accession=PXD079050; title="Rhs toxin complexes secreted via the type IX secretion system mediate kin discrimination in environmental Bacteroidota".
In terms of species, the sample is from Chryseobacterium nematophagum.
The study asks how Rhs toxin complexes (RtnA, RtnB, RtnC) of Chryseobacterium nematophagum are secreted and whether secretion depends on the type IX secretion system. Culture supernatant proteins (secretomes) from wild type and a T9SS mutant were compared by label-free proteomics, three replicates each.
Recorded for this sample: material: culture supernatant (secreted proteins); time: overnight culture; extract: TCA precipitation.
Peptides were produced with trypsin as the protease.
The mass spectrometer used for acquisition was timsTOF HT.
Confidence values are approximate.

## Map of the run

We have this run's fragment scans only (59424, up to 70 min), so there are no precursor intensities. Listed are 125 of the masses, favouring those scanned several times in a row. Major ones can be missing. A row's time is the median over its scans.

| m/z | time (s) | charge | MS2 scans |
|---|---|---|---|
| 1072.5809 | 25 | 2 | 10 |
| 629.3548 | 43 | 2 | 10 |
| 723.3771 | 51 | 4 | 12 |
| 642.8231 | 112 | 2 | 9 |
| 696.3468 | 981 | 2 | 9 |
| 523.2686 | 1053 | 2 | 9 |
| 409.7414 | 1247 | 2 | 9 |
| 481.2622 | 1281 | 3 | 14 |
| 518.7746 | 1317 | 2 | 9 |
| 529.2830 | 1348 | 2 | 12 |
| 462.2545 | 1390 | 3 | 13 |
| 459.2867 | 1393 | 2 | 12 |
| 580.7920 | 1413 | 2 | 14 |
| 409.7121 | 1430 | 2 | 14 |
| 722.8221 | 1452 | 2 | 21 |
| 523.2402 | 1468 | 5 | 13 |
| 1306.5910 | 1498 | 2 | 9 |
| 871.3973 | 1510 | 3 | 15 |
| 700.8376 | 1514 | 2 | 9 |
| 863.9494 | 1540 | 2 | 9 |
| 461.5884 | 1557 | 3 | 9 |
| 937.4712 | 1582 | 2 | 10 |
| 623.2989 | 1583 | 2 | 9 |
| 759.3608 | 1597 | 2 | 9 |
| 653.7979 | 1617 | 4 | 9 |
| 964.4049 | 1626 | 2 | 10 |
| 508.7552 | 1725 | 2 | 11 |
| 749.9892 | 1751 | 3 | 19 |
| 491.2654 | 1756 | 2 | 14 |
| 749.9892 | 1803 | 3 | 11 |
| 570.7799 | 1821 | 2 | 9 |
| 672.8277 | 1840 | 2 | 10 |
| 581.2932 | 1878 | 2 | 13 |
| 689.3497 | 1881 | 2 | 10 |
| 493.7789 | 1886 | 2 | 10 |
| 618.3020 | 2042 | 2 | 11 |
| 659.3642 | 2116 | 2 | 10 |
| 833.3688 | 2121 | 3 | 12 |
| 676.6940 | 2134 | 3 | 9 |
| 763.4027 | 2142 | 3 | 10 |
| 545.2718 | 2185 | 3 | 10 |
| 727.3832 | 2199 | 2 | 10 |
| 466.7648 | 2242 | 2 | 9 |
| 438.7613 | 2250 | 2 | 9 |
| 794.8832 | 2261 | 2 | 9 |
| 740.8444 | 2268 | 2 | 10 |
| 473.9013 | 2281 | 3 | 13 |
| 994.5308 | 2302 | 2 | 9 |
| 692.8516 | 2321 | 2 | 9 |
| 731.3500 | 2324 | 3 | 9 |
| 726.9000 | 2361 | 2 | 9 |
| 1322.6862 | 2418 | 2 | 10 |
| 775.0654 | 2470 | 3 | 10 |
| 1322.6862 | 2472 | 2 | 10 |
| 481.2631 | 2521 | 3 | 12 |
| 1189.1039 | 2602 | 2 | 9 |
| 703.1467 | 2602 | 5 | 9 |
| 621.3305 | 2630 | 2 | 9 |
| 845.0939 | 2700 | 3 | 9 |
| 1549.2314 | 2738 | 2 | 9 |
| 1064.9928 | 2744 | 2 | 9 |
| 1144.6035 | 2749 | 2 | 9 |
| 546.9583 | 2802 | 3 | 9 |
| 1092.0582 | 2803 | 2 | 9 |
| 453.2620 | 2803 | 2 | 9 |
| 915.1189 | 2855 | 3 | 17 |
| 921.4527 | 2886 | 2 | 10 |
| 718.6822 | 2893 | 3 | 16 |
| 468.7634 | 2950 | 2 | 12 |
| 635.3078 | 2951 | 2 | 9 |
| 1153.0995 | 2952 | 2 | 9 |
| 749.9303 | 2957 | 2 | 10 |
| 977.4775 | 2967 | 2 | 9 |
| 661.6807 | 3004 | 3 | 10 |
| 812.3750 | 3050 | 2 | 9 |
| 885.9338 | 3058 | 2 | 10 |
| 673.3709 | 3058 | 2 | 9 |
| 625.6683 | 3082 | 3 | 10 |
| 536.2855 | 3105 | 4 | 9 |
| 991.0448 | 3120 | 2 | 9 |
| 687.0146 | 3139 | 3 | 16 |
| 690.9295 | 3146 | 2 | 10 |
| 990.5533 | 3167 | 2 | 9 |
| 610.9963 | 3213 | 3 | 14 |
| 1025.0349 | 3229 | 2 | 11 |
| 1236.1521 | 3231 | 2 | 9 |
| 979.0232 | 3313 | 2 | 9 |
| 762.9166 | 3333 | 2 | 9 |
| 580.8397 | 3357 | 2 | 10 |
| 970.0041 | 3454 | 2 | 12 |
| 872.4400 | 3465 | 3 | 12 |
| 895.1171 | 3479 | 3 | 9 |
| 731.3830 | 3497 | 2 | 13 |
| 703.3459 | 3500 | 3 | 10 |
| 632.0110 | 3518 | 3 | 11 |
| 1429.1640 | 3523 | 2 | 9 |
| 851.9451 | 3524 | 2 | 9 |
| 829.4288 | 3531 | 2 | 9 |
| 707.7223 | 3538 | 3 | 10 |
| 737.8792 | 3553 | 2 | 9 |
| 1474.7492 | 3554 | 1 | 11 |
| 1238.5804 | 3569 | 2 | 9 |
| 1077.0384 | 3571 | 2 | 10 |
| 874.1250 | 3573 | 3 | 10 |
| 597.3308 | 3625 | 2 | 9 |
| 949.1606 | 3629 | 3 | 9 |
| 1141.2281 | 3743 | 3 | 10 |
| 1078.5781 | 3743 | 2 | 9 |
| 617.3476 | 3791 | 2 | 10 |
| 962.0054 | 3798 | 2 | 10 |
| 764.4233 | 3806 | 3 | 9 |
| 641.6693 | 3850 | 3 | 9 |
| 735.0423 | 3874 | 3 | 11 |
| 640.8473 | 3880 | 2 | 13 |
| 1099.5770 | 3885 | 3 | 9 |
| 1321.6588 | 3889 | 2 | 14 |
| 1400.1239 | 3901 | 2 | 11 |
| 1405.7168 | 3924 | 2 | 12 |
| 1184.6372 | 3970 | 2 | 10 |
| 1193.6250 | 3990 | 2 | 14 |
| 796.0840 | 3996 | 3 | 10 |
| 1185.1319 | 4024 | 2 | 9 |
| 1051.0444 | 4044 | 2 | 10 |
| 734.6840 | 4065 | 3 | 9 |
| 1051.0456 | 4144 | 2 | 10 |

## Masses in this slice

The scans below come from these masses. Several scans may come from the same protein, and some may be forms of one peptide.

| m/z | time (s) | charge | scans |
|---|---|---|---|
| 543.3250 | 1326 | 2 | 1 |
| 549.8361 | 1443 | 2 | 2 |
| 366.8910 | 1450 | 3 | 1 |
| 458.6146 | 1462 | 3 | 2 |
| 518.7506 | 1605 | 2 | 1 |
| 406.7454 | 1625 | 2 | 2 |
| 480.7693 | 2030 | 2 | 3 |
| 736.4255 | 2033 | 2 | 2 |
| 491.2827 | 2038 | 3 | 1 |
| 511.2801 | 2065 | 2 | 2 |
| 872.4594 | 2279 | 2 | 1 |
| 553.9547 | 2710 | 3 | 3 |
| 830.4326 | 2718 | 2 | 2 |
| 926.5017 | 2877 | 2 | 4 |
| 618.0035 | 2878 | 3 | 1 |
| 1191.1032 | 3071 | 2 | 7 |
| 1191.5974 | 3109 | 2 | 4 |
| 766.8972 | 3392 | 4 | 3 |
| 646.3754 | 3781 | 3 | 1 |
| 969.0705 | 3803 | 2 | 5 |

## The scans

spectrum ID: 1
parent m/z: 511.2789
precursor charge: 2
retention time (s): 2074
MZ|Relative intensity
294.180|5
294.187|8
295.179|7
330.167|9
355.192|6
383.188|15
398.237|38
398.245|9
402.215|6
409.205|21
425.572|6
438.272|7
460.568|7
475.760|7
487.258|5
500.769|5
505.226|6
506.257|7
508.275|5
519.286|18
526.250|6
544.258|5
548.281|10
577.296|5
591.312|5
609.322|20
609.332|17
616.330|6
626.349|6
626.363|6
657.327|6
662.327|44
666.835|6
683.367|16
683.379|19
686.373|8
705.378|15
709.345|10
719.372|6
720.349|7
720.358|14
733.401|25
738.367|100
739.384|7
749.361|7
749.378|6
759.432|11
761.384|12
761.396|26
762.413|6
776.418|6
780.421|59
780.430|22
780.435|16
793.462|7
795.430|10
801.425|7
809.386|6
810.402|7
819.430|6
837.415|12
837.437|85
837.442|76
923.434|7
Peptide candidates:
- AIVETVDFK	confident, 99%
Interpreted peaks:
mz,ion
294.180,y2
330.167,internal VET
409.205,y3
475.760,y8^2+
508.275,y4
591.312,y5-H2O
609.322,y5
720.358,y6-H2O
738.367,y6
819.430,y7-H2O
837.437,y7

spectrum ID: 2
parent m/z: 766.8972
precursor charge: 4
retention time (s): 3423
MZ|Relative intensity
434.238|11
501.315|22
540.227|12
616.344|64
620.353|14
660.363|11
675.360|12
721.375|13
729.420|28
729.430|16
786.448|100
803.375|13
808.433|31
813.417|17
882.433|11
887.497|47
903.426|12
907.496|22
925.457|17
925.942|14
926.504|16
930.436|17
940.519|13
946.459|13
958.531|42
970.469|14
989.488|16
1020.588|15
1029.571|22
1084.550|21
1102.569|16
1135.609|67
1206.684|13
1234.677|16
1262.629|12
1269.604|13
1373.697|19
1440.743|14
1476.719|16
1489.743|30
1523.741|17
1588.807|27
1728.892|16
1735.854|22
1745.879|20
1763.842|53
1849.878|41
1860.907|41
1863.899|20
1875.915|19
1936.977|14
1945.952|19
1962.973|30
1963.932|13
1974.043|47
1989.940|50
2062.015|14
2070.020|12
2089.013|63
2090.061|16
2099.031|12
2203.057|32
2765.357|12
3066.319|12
Peptide candidates:
- SVLDKETESLLNM[Oxidation]VDLEEETIEEVKR	fairly confident, 90%
Interpreted peaks:
mz,ion
660.363,y5
925.457,y15^2+
989.488,b9
1084.550,b10-H2O
1102.569,b10
1476.719,b13
1489.743,y12
1588.807,y13
1735.854,y14
1849.878,y15
1945.952,y16-NH3
1962.973,y16
2062.015,b18
2765.357,y23

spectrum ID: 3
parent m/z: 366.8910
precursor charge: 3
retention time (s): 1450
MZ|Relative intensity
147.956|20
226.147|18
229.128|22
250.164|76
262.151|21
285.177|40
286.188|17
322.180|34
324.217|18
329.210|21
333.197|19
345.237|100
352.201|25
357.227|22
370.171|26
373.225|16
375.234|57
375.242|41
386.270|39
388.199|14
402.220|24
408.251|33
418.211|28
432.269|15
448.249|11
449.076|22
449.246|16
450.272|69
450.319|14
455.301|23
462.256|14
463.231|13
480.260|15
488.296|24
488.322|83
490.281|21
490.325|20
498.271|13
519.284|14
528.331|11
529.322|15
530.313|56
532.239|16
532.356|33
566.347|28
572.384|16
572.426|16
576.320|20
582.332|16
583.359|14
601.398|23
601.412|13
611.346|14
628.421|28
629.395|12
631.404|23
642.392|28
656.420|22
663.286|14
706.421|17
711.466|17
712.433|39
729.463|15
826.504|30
Peptide candidates:
- GSKPQIIISR	confident, 99%
Interpreted peaks:
mz,ion
262.151,y2
352.201,b4-H2O
357.227,y3-H2O
375.234,y3
480.260,b5-H2O
488.322,y4
498.271,b5
583.359,a6
601.398,y5
611.346,b6
706.421,b7-H2O
712.433,y6-NH3
729.463,y6
826.504,y7

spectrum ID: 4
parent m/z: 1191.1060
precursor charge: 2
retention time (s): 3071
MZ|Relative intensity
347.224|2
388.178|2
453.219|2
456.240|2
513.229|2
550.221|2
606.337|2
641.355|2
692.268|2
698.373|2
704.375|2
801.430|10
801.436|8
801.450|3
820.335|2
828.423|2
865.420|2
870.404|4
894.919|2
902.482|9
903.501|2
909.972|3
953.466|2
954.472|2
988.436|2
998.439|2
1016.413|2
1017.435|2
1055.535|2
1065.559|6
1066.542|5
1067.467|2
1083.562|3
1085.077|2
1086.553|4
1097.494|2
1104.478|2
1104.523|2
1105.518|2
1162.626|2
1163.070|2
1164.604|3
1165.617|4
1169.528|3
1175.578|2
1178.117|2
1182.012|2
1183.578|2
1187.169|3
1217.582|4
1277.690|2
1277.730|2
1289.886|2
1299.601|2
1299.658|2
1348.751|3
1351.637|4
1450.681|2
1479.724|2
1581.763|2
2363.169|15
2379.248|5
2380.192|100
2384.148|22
Peptide candidates:
- IDINENGNYALVYTPVEEISK	confident, 99%
Interpreted peaks:
mz,ion
347.224,y3
456.240,b4
704.375,y6
801.436,y7
870.404,b8
902.482,y8
954.472,y17-H2O^2+
1016.413,b9-NH3
1065.559,y9
1104.478,b10
1164.604,y10
1217.582,b11
1277.690,y11
1299.601,b12-NH3
1348.751,y12
1479.724,b13

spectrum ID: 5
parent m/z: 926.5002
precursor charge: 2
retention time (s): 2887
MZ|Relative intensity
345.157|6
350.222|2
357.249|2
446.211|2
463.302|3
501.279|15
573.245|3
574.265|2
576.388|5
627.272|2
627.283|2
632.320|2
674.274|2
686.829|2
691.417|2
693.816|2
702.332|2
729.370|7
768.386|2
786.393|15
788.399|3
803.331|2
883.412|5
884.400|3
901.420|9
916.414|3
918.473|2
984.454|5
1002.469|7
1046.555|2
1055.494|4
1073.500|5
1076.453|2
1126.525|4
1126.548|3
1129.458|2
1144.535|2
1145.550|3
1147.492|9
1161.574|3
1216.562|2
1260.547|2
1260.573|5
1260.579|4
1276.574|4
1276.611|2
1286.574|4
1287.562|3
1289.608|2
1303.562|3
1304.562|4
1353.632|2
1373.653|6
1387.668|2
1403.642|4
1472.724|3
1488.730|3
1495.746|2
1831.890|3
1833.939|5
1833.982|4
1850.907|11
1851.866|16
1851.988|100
Peptide candidates:
- HVILLDDEGNEFILPK	fairly confident, 90%
Interpreted peaks:
mz,ion
350.222,b3
357.249,y3
463.302,b4
576.388,b5
686.829,y12-NH3^2+
691.417,b6
1046.555,y9
1161.574,y10
1276.611,y11
1495.746,b13
1851.988,parent
Likely co-fragmented peptide: NMVTGAAQMDGAILVC[Carbamidomethyl]AATDGPMPQTR (3+), giving b3 345.157, y4 501.279, b6 574.265, y5 632.320, y6 729.370, y7 786.393, y8 901.420, y9 1002.469, y10 1073.500, b11 1076.453, b12 1147.492, b13 1260.573, b14 1373.653, y13 1403.642, b15 1472.724

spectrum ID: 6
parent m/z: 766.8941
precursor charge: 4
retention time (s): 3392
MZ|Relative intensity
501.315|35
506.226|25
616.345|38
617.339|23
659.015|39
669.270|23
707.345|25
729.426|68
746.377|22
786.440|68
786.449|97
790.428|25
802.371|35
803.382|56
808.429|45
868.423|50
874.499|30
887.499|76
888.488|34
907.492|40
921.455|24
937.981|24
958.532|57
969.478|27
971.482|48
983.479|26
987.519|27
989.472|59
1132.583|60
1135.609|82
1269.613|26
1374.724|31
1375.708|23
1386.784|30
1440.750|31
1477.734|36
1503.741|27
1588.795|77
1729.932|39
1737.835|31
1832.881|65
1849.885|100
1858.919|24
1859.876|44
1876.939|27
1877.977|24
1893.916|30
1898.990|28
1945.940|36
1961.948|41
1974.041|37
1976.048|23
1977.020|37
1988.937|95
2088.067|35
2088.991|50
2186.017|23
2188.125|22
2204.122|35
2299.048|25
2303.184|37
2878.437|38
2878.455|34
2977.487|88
The same precursor as scan 2. Recurring here: that scan's b9, y13 and y15.
Peptide candidates:
- SVLDKETESLLNM[Oxidation]VDLEEETIEEVKR	fairly confident, 90%
Interpreted peaks:
mz,ion
868.423,y14^2+
874.499,y7
989.472,b9
1132.583,y9
1588.795,y13
1849.885,y15
1945.940,y16-NH3
2878.437,y24
2977.487,y25

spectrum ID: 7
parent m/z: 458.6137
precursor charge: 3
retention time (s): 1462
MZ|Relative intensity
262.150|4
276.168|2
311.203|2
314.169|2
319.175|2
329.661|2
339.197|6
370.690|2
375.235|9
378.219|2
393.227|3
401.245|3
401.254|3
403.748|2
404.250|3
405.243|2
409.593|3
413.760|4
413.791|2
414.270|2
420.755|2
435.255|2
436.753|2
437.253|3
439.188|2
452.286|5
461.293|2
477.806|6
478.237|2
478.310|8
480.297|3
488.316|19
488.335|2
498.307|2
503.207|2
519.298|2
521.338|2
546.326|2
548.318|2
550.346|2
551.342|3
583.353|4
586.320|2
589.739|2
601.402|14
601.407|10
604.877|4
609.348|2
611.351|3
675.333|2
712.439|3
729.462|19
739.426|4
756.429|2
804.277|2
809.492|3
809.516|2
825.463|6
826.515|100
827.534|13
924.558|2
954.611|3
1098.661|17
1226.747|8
Against scan 3, this peptide measures about 275.17 Da heavier. Shared peaks include scan 3's y2, y3, y4, y5, y6 and y7.
Peptide candidates:
- FKGSKPQIIISR	confident, 99%
Interpreted peaks:
mz,ion
262.150,y2
276.168,b2
375.235,y3
378.219,b7-H2O^2+
405.243,y7-NH3^2+
409.593,y11^3+
413.760,y7^2+
435.255,b8-NH3^2+
452.286,internal PQII
477.806,y8^2+
488.316,y4
548.318,b5
601.402,y5
604.877,y11-H2O^2+
712.439,y6-NH3
729.462,y6
809.492,y7-NH3
826.515,y7
954.611,y8
1098.661,y10
1226.747,y11

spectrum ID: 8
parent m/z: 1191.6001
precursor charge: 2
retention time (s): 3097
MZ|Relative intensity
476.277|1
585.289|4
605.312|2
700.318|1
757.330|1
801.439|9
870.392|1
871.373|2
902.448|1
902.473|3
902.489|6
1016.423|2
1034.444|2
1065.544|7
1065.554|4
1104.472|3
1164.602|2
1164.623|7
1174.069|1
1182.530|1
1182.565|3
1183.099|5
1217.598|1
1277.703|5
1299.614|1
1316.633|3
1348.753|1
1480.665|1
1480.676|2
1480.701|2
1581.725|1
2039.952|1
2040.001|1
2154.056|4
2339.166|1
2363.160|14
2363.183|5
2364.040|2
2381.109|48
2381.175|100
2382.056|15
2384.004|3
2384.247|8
Relative to scan 4, this peptide measures about 0.99 Da heavier. Shared peaks include scan 4's y7, y8, y9, y10, y11 and y12. Shifted by that mass: that scan's b8 to 871.373, b13 to 1480.701.
Peptide candidates:
- IDINEN[Deamidated]GNYALVYTPVEEISK	fairly confident, 95%
Interpreted peaks:
mz,ion
476.277,y4
585.289,b5
605.312,y5
700.318,b6
757.330,b7
801.439,y7
871.373,b8
902.489,y8
1016.423,b9-H2O
1034.444,b9
1065.544,y9
1164.623,y10
1182.565,parent-H2O^2+
1183.099,parent-NH3^2+
1277.703,y11
1299.614,b12-H2O
1348.753,y12
1480.701,b13
1581.725,b14
2154.056,y19

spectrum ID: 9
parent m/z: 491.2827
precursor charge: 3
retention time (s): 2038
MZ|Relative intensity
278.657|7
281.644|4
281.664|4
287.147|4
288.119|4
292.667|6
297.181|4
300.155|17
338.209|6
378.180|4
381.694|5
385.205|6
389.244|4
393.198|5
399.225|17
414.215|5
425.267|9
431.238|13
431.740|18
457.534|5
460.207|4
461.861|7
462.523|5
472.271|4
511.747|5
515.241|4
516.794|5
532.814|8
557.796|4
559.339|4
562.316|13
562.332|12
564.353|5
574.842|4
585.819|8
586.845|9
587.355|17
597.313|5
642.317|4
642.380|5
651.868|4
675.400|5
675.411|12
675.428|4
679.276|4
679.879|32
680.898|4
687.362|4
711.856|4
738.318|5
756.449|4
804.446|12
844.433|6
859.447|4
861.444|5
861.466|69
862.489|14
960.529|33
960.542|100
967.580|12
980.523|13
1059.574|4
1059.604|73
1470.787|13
Peptide candidates:
- IGEIVVGEIHHIR	confident, 99%
Interpreted peaks:
mz,ion
281.664,y4^2+
300.155,b3
338.209,y5^2+
385.205,internal VVGE
399.225,internal GEIV
425.267,y3
431.238,y7^2+
562.316,y4
586.845,y10^2+
675.400,y5
679.879,y12^2+
804.446,y6
844.433,y7-NH3
861.466,y7
960.542,y8
1059.604,y9

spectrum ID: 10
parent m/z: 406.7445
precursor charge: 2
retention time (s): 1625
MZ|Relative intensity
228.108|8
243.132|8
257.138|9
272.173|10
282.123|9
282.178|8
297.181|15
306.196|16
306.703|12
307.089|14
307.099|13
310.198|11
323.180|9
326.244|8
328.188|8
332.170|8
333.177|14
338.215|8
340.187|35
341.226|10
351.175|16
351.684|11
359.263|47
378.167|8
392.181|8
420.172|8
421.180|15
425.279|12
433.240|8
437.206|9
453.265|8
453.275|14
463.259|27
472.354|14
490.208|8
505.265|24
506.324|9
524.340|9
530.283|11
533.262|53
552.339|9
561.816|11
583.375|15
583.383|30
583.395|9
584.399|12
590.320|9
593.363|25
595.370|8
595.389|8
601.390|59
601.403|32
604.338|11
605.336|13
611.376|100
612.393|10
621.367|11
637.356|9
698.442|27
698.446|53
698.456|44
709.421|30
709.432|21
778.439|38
Peptide candidates:
- NPEILVK	fairly confident, 90%
Interpreted peaks:
mz,ion
359.263,y3
437.206,b4-NH3
472.354,y4
583.383,y5-H2O
601.390,y5
698.446,y6

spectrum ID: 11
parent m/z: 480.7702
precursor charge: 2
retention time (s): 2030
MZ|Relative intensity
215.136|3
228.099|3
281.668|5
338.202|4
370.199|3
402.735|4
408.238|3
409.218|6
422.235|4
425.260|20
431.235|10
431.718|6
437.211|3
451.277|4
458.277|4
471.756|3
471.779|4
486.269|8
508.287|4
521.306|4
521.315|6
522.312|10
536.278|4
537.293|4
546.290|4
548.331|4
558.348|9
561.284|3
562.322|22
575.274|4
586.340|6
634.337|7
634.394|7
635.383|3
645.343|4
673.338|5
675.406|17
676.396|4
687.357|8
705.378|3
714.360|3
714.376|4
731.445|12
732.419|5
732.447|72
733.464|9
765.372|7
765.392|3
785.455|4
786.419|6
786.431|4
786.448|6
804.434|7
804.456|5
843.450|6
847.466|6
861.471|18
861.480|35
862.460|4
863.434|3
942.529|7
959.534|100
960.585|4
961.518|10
Compared with scan 9, the neutral mass is about 511.30 Da lighter. Recurring here: that scan's y3, y4, y4^2+, y5, y5^2+, y6, y7 and y7^2+.
Peptide candidates:
- VGEIHHIR	confident, 99%
Interpreted peaks:
mz,ion
281.668,y4^2+
338.202,y5^2+
402.735,y6^2+
408.238,y3-NH3
422.235,y7-H2O^2+
425.260,y3
431.235,y7^2+
508.287,a5
536.278,b5
562.322,y4
673.338,b6
675.406,y5
786.431,b7
804.456,y6
843.450,y7-H2O
861.471,y7

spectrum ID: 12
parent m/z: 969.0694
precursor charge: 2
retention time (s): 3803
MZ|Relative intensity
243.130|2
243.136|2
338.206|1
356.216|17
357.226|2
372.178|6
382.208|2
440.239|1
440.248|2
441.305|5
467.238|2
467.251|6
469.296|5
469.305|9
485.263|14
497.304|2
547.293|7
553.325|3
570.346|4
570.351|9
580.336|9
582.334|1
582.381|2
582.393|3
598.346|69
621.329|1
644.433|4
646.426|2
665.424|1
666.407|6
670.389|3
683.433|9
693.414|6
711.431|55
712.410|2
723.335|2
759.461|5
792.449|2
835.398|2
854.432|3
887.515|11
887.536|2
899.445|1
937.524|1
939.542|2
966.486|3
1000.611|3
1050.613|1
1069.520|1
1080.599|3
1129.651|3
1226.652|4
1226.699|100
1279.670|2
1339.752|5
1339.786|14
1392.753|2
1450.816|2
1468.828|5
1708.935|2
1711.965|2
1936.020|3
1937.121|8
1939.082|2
Peptide candidates:
- LLELEIPEIQDGTIILK	confident, 99%
Interpreted peaks:
mz,ion
243.136,internal LE
338.206,b3-H2O
356.216,b3
372.178,internal ELE
441.305,a4
469.305,b4
485.263,internal LELE
570.351,a5
580.336,b5-H2O
598.346,b5
644.433,y6
670.389,y12^2+
683.433,a6
693.414,b6-H2O
711.431,b6
759.461,y7
887.515,y8
937.524,b8
1000.611,y9
1050.613,b9
1129.651,y10
1226.699,y11
1339.786,y12
1450.816,y13-H2O
1468.828,y13
1937.121,parent

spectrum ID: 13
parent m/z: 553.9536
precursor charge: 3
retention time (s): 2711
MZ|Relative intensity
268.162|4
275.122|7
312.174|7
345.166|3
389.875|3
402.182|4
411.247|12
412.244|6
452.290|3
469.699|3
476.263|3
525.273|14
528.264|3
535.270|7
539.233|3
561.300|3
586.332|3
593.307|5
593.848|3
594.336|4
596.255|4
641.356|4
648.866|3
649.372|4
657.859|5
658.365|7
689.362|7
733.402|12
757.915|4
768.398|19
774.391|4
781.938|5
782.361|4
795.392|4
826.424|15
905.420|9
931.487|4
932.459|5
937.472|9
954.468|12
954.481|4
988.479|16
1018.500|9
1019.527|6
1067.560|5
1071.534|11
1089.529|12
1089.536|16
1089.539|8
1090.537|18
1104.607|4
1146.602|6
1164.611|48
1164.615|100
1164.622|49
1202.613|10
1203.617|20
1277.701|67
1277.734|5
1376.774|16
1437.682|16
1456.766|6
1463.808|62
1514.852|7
Peptide candidates:
- LASWLTGYEIDVHR	fairly confident, 90%
Interpreted peaks:
mz,ion
312.174,y2
411.247,y3
593.307,y10-NH3^2+
768.398,y6
988.479,y8
1071.534,y9-H2O
1089.536,y9
1090.537,y9 isotope
1202.613,y10

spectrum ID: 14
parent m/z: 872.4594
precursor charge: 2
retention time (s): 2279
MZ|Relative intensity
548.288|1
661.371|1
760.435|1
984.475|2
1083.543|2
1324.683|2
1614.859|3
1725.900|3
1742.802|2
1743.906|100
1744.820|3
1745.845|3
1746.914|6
Peptide candidates:
- ELRNENIDVIQWSK	fairly confident, 90%
Interpreted peaks:
mz,ion
548.288,y4
661.371,y5
760.435,y6
984.475,b8
1083.543,b9
1324.683,b11
1614.859,y13
1743.906,parent

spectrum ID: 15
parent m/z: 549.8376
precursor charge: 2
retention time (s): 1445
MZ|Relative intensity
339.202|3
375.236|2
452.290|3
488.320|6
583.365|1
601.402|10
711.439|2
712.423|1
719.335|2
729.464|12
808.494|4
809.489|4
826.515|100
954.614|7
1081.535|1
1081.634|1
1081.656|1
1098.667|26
Same neutral mass as scan 3, in a different charge state and at about the same time. Recurring here: that scan's y3, y4, y5, y6 and y7.
Peptide candidates:
- GSKPQIIISR	confident, 99%
Interpreted peaks:
mz,ion
339.202,internal PQI
375.236,y3
452.290,internal PQII
488.320,y4
601.402,y5
729.464,y6
809.489,y7-NH3
826.515,y7
954.614,y8
1098.667,parent

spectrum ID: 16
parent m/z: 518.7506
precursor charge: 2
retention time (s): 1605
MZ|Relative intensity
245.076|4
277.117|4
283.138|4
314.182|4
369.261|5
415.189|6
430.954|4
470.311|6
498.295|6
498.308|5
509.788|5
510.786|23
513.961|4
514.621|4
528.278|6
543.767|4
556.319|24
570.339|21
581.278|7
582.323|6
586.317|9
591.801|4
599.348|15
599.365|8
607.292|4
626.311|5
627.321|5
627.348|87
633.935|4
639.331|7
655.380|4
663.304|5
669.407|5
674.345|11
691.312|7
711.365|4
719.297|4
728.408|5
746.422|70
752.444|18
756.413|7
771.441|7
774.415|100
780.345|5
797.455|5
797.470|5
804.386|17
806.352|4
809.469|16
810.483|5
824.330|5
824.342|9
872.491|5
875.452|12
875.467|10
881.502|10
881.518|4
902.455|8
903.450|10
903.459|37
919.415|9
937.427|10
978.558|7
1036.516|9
Peptide candidates:
- VLREEFED	confident, 99%
Interpreted peaks:
mz,ion
245.076,y2-H2O
369.261,b3
470.311,a4
498.308,b4
528.278,internal LREE
599.348,a5
627.348,b5
746.422,a6
774.415,b6
824.342,y6
875.467,a7
903.459,b7
919.415,y7-H2O
937.427,y7

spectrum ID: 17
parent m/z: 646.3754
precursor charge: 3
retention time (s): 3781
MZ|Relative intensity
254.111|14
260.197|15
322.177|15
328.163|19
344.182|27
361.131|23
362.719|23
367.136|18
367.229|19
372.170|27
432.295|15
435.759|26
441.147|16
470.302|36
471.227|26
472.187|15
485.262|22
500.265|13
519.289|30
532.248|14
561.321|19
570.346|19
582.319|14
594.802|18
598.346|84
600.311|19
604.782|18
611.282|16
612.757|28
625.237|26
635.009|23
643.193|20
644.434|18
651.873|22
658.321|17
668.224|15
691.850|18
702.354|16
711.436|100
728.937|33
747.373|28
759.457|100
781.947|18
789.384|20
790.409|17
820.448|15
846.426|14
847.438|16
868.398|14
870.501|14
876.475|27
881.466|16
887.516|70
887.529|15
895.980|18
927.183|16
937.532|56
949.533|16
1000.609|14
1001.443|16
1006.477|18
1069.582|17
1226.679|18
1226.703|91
The same neutral mass as scan 12, in a different charge state and at about the same time. Recurring here: scan 12's b5, b6, b8, y6, y7, y8, y9 and y11.
Peptide candidates:
- LLELEIPEIQDGTIILK	fairly confident, 90%
Interpreted peaks:
mz,ion
260.197,y2
435.759,y8-NH3^2+
485.262,internal LELE
598.346,b5
644.434,y6
711.436,b6
759.457,y7
870.501,y8-NH3
887.516,y8
937.532,b8
1000.609,y9
1226.703,y11

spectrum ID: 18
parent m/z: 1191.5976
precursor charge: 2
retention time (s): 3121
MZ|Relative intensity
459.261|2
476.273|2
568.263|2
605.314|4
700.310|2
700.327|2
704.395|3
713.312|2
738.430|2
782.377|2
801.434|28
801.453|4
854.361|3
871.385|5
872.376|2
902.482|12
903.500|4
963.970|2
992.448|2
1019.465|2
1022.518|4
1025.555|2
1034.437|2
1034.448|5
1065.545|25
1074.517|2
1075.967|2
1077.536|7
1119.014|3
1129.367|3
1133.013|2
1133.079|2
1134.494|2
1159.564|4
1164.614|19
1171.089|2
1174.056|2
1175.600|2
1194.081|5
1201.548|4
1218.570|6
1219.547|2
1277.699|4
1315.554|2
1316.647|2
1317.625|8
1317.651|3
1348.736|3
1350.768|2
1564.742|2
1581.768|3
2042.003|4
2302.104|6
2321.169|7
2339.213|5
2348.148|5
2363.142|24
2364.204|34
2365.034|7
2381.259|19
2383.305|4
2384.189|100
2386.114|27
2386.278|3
The same precursor as scan 8 and at about the same time. Recurring here: that scan's y4, y5, y7, y8, y9, y10, y11 and y12.
Peptide candidates:
- IDINEN[Deamidated]GNYALVYTPVEEISK	fairly confident, 90%
- IDIN[Deamidated]ENGNYALVYTPVEEISK	doubtful, 5%
The fragments leave the site open.
Interpreted peaks for the first candidate:
mz,ion
476.273,y4
568.263,b5-NH3
605.314,y5
700.310,b6
801.434,y7
854.361,b8-NH3
871.385,b8
902.482,y8
963.970,y17^2+
1034.437,b9
1065.545,y9
1077.536,y19^2+
1164.614,y10
1201.548,b11-NH3
1218.570,b11
1277.699,y11
1317.625,b12
1348.736,y12

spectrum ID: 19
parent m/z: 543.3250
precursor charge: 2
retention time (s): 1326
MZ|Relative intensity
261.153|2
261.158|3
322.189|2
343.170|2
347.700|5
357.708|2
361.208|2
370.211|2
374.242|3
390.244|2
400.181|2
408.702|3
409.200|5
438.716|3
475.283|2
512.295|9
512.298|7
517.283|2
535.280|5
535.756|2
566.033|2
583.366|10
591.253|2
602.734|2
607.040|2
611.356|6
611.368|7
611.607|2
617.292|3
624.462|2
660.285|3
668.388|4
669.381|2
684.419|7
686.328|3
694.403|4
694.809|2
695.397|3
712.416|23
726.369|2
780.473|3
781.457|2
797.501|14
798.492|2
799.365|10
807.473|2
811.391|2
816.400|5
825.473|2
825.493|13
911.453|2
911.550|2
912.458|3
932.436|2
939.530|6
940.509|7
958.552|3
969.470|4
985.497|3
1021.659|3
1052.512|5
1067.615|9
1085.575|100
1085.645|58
Peptide candidates:
- RALGNVTINK	fairly confident, 95%
Interpreted peaks:
mz,ion
261.158,y2
347.700,b7-H2O^2+
374.242,y3
475.283,y4
512.295,b5
583.366,a6
611.368,b6
684.419,a7
694.403,b7-H2O
695.397,b7-NH3
712.416,b7
797.501,a8
807.473,b8-H2O
825.493,b8
911.550,a9
939.530,b9
1085.645,parent

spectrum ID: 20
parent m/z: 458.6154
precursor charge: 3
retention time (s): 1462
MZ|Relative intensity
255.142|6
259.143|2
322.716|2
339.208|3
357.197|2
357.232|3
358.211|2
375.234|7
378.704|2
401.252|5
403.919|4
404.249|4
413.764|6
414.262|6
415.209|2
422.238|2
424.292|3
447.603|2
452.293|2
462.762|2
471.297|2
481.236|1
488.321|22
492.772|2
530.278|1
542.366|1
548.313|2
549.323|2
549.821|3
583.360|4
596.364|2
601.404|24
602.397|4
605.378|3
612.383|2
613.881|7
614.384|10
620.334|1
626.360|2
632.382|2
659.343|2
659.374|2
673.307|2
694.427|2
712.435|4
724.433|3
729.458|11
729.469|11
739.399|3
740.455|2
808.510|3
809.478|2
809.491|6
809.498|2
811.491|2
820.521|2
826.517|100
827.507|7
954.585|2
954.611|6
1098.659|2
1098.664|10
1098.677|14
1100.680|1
The same precursor as scan 7 and at about the same time. The peaks in common include scan 7's y3, y4, y5, y6, y7, y7^2+, y8 and y10.
Peptide candidates:
- FKGSKPQIIISR	confident, 99%
Interpreted peaks:
mz,ion
259.143,b2-NH3
358.211,y3-NH3
375.234,y3
378.704,b7-NH3^2+
401.252,internal KGSK
413.764,y7^2+
414.262,y7^2+ isotope
471.297,y4-NH3
488.321,y4
548.313,b5
601.404,y5
605.378,y11-NH3^2+
613.881,y11^2+
614.384,y11^2+ isotope
712.435,y6-NH3
729.458,y6
808.510,y7-H2O
809.491,y7-NH3
826.517,y7
954.611,y8
1098.664,y10

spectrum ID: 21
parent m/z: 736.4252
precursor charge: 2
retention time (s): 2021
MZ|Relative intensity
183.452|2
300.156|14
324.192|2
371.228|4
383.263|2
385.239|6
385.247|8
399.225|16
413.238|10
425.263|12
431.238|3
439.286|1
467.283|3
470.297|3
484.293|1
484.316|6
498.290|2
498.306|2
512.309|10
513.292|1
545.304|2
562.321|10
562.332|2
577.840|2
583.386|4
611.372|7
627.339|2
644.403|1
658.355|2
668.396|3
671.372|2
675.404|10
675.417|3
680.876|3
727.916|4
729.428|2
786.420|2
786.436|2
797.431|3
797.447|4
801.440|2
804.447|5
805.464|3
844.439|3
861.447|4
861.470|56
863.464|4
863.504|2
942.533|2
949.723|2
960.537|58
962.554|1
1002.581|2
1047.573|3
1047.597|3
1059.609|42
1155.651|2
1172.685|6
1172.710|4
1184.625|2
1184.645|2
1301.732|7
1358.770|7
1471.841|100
The same neutral mass as scan 9, at another charge and at about the same time. Shared peaks include that scan's y3, y4, y5, y6, y7, y7^2+, y8 and y9.
Peptide candidates:
- IGEIVVGEIHHIR	confident, 99%
Interpreted peaks:
mz,ion
300.156,b3
385.247,a4
399.225,internal GEIV
413.238,b4
425.263,y3
431.238,y7^2+
484.316,a5
512.309,b5
562.321,y4
577.840,y10-H2O^2+
583.386,a6
611.372,b6
668.396,b7
671.372,y12-NH3^2+
675.404,y5
727.916,parent-NH3^2+
786.436,y6-H2O
797.447,b8
804.447,y6
844.439,y7-NH3
861.470,y7
942.533,y8-H2O
960.537,y8
1047.573,b10
1059.609,y9
1155.651,y10-NH3
1172.685,y10
1184.645,b11
1301.732,y11
1358.770,y12
1471.841,parent

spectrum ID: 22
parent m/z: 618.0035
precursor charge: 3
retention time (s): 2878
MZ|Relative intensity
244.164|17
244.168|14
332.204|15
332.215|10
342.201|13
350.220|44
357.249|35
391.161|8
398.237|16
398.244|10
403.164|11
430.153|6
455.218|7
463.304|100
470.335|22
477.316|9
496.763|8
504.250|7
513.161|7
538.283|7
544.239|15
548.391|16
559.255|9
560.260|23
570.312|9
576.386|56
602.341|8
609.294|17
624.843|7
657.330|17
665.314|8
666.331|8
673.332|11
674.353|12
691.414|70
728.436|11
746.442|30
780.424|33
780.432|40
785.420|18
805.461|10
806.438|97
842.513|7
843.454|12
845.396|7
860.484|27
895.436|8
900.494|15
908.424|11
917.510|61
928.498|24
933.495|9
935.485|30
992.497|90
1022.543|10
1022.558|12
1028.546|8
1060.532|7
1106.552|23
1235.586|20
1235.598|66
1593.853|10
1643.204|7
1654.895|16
The same neutral mass as scan 5, at another charge and at about the same time. The peaks in common include scan 5's b3, b4, b5, b6 and y3.
Peptide candidates:
- HVILLDDEGNEFILPK	confident, 99%
Interpreted peaks:
mz,ion
244.164,y2
332.204,b3-H2O
342.201,internal LLD
350.220,b3
357.249,y3
391.161,internal NEF
463.304,b4
470.335,y4
496.763,b9^2+
548.391,a5
576.386,b5
609.294,b11-H2O^2+
691.414,b6
728.436,y6-H2O
746.442,y6
806.438,b7
843.454,y7-NH3
860.484,y7
900.494,y8-NH3
917.510,y8
935.485,b8
992.497,b9
1028.546,y9-H2O
1106.552,b10
1235.586,b11

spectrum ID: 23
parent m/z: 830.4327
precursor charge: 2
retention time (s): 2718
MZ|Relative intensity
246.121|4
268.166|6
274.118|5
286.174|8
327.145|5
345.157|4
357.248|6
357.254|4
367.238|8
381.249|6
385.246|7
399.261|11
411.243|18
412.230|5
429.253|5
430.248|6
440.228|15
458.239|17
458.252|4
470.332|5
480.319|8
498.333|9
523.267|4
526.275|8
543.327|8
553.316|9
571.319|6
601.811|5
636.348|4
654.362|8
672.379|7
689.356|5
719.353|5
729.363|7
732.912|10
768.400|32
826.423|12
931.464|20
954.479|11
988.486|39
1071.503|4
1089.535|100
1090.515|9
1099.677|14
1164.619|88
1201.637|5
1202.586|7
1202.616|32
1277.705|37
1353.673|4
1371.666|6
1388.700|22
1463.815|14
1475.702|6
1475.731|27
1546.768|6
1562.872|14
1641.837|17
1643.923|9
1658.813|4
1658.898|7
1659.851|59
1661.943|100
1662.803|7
The same neutral mass as scan 13, in a different charge state and at about the same time. The peaks in common include scan 13's y3, y6, y8, y9 and y10.
Peptide candidates:
- LASWLTGYEIDVHR	confident, 99%
Interpreted peaks:
mz,ion
274.118,internal SW
327.145,internal ASW-H2O
345.157,internal ASW
411.243,y3
430.248,a4
440.228,b4-H2O
458.239,b4
526.275,y4
543.327,a5
553.316,b5-H2O
571.319,b5
601.811,y10^2+
654.362,b6-H2O
672.379,b6
729.363,y12-H2O^2+
768.400,y6
931.464,y7
988.486,y8
1089.535,y9
1202.616,y10
1371.666,y11-NH3
1388.700,y11
1475.731,y12
1546.768,y13
1659.851,parent

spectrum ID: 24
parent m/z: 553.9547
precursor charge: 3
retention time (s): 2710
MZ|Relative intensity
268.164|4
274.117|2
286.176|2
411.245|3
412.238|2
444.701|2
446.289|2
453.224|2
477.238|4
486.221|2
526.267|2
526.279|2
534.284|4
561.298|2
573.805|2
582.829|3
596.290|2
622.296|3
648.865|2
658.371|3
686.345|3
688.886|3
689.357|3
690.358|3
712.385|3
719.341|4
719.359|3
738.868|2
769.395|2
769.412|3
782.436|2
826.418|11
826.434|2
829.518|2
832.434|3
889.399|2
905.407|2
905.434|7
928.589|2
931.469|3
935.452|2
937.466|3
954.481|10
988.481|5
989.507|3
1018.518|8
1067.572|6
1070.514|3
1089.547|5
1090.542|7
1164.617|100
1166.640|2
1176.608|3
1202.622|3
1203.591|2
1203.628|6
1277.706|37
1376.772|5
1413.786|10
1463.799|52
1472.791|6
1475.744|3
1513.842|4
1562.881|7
The same precursor as scan 13 and at about the same time. The peaks in common include that scan's y3, y8, y9 and y10.
Peptide candidates:
- LASWLTGYEIDVHR	fairly confident, 90%
Interpreted peaks:
mz,ion
411.245,y3
526.267,y4
686.345,y11-NH3^2+
931.469,y7
988.481,y8
1089.547,y9
1202.622,y10
1475.744,y12

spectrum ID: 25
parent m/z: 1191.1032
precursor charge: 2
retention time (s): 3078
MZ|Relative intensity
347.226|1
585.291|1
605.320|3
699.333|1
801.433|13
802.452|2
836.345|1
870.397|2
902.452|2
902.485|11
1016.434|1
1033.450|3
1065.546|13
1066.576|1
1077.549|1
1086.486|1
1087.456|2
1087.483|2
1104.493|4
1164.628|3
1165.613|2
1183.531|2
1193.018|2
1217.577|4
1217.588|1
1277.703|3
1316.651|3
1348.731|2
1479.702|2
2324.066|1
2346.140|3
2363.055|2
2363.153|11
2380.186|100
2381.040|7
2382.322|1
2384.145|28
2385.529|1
The same precursor as scan 4 and at about the same time. Recurring here: scan 4's b13, y3, y7, y8, y9, y10, y11 and y12.
Peptide candidates:
- IDINENGNYALVYTPVEEISK	confident, 99%
Interpreted peaks:
mz,ion
347.226,y3
585.291,b5
605.320,y5
699.333,b6
801.433,y7
870.397,b8
902.485,y8
1016.434,b9-NH3
1033.450,b9
1065.546,y9
1086.486,b10-H2O
1087.456,b10-NH3
1087.483,b10-H2O isotope
1104.493,b10
1164.628,y10
1217.577,b11
1277.703,y11
1316.651,b12
1348.731,y12
1479.702,b13

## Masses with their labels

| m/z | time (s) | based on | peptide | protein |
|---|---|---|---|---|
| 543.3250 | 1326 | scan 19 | RALGNVTINK | nusA |
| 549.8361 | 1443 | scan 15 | GSKPQIIISR | nusA |
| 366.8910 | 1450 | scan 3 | GSKPQIIISR | nusA |
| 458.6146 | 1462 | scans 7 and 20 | FKGSKPQIIISR | nusA |
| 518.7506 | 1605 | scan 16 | VLREEFED | nusA |
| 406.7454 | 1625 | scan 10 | NPEILVK | nusA |
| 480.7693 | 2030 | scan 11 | VGEIHHIR | nusA |
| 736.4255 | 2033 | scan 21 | IGEIVVGEIHHIR | nusA |
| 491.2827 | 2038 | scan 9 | IGEIVVGEIHHIR | nusA |
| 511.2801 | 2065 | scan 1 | AIVETVDFK | nusA |
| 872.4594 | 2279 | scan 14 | ELRNENIDVIQWSK | nusA |
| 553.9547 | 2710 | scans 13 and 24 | LASWLTGYEIDVHR | nusA |
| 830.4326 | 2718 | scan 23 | LASWLTGYEIDVHR | nusA |
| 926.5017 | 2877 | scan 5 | HVILLDDEGNEFILPK | nusA |
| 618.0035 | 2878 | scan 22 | HVILLDDEGNEFILPK | nusA |
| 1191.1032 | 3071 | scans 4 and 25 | IDINENGNYALVYTPVEEISK | nusA |
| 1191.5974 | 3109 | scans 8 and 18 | IDINEN[Deamidated]GNYALVYTPVEEISK | nusA |
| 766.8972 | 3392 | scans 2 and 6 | SVLDKETESLLNM[Oxidation]VDLEEETIEEVKR | nusA |
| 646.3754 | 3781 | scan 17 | LLELEIPEIQDGTIILK | nusA |
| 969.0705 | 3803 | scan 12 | LLELEIPEIQDGTIILK | nusA |

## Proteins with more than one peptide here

- Scans 1, 2, 3, 4, 5, 6, 7, 8, 9, 10, 11, 12, 13, 14, 15, 16, 17, 18, 19, 20, 21, 22, 23, 24 and 25: 14 peptides of Transcription termination/antitermination protein NusA (nusA, A0A3M7LHM1). These scans cover residues 137-149, 152-167, 184-202, 211-227, 268-319, 330-343 and 378-411 of its 411 residues.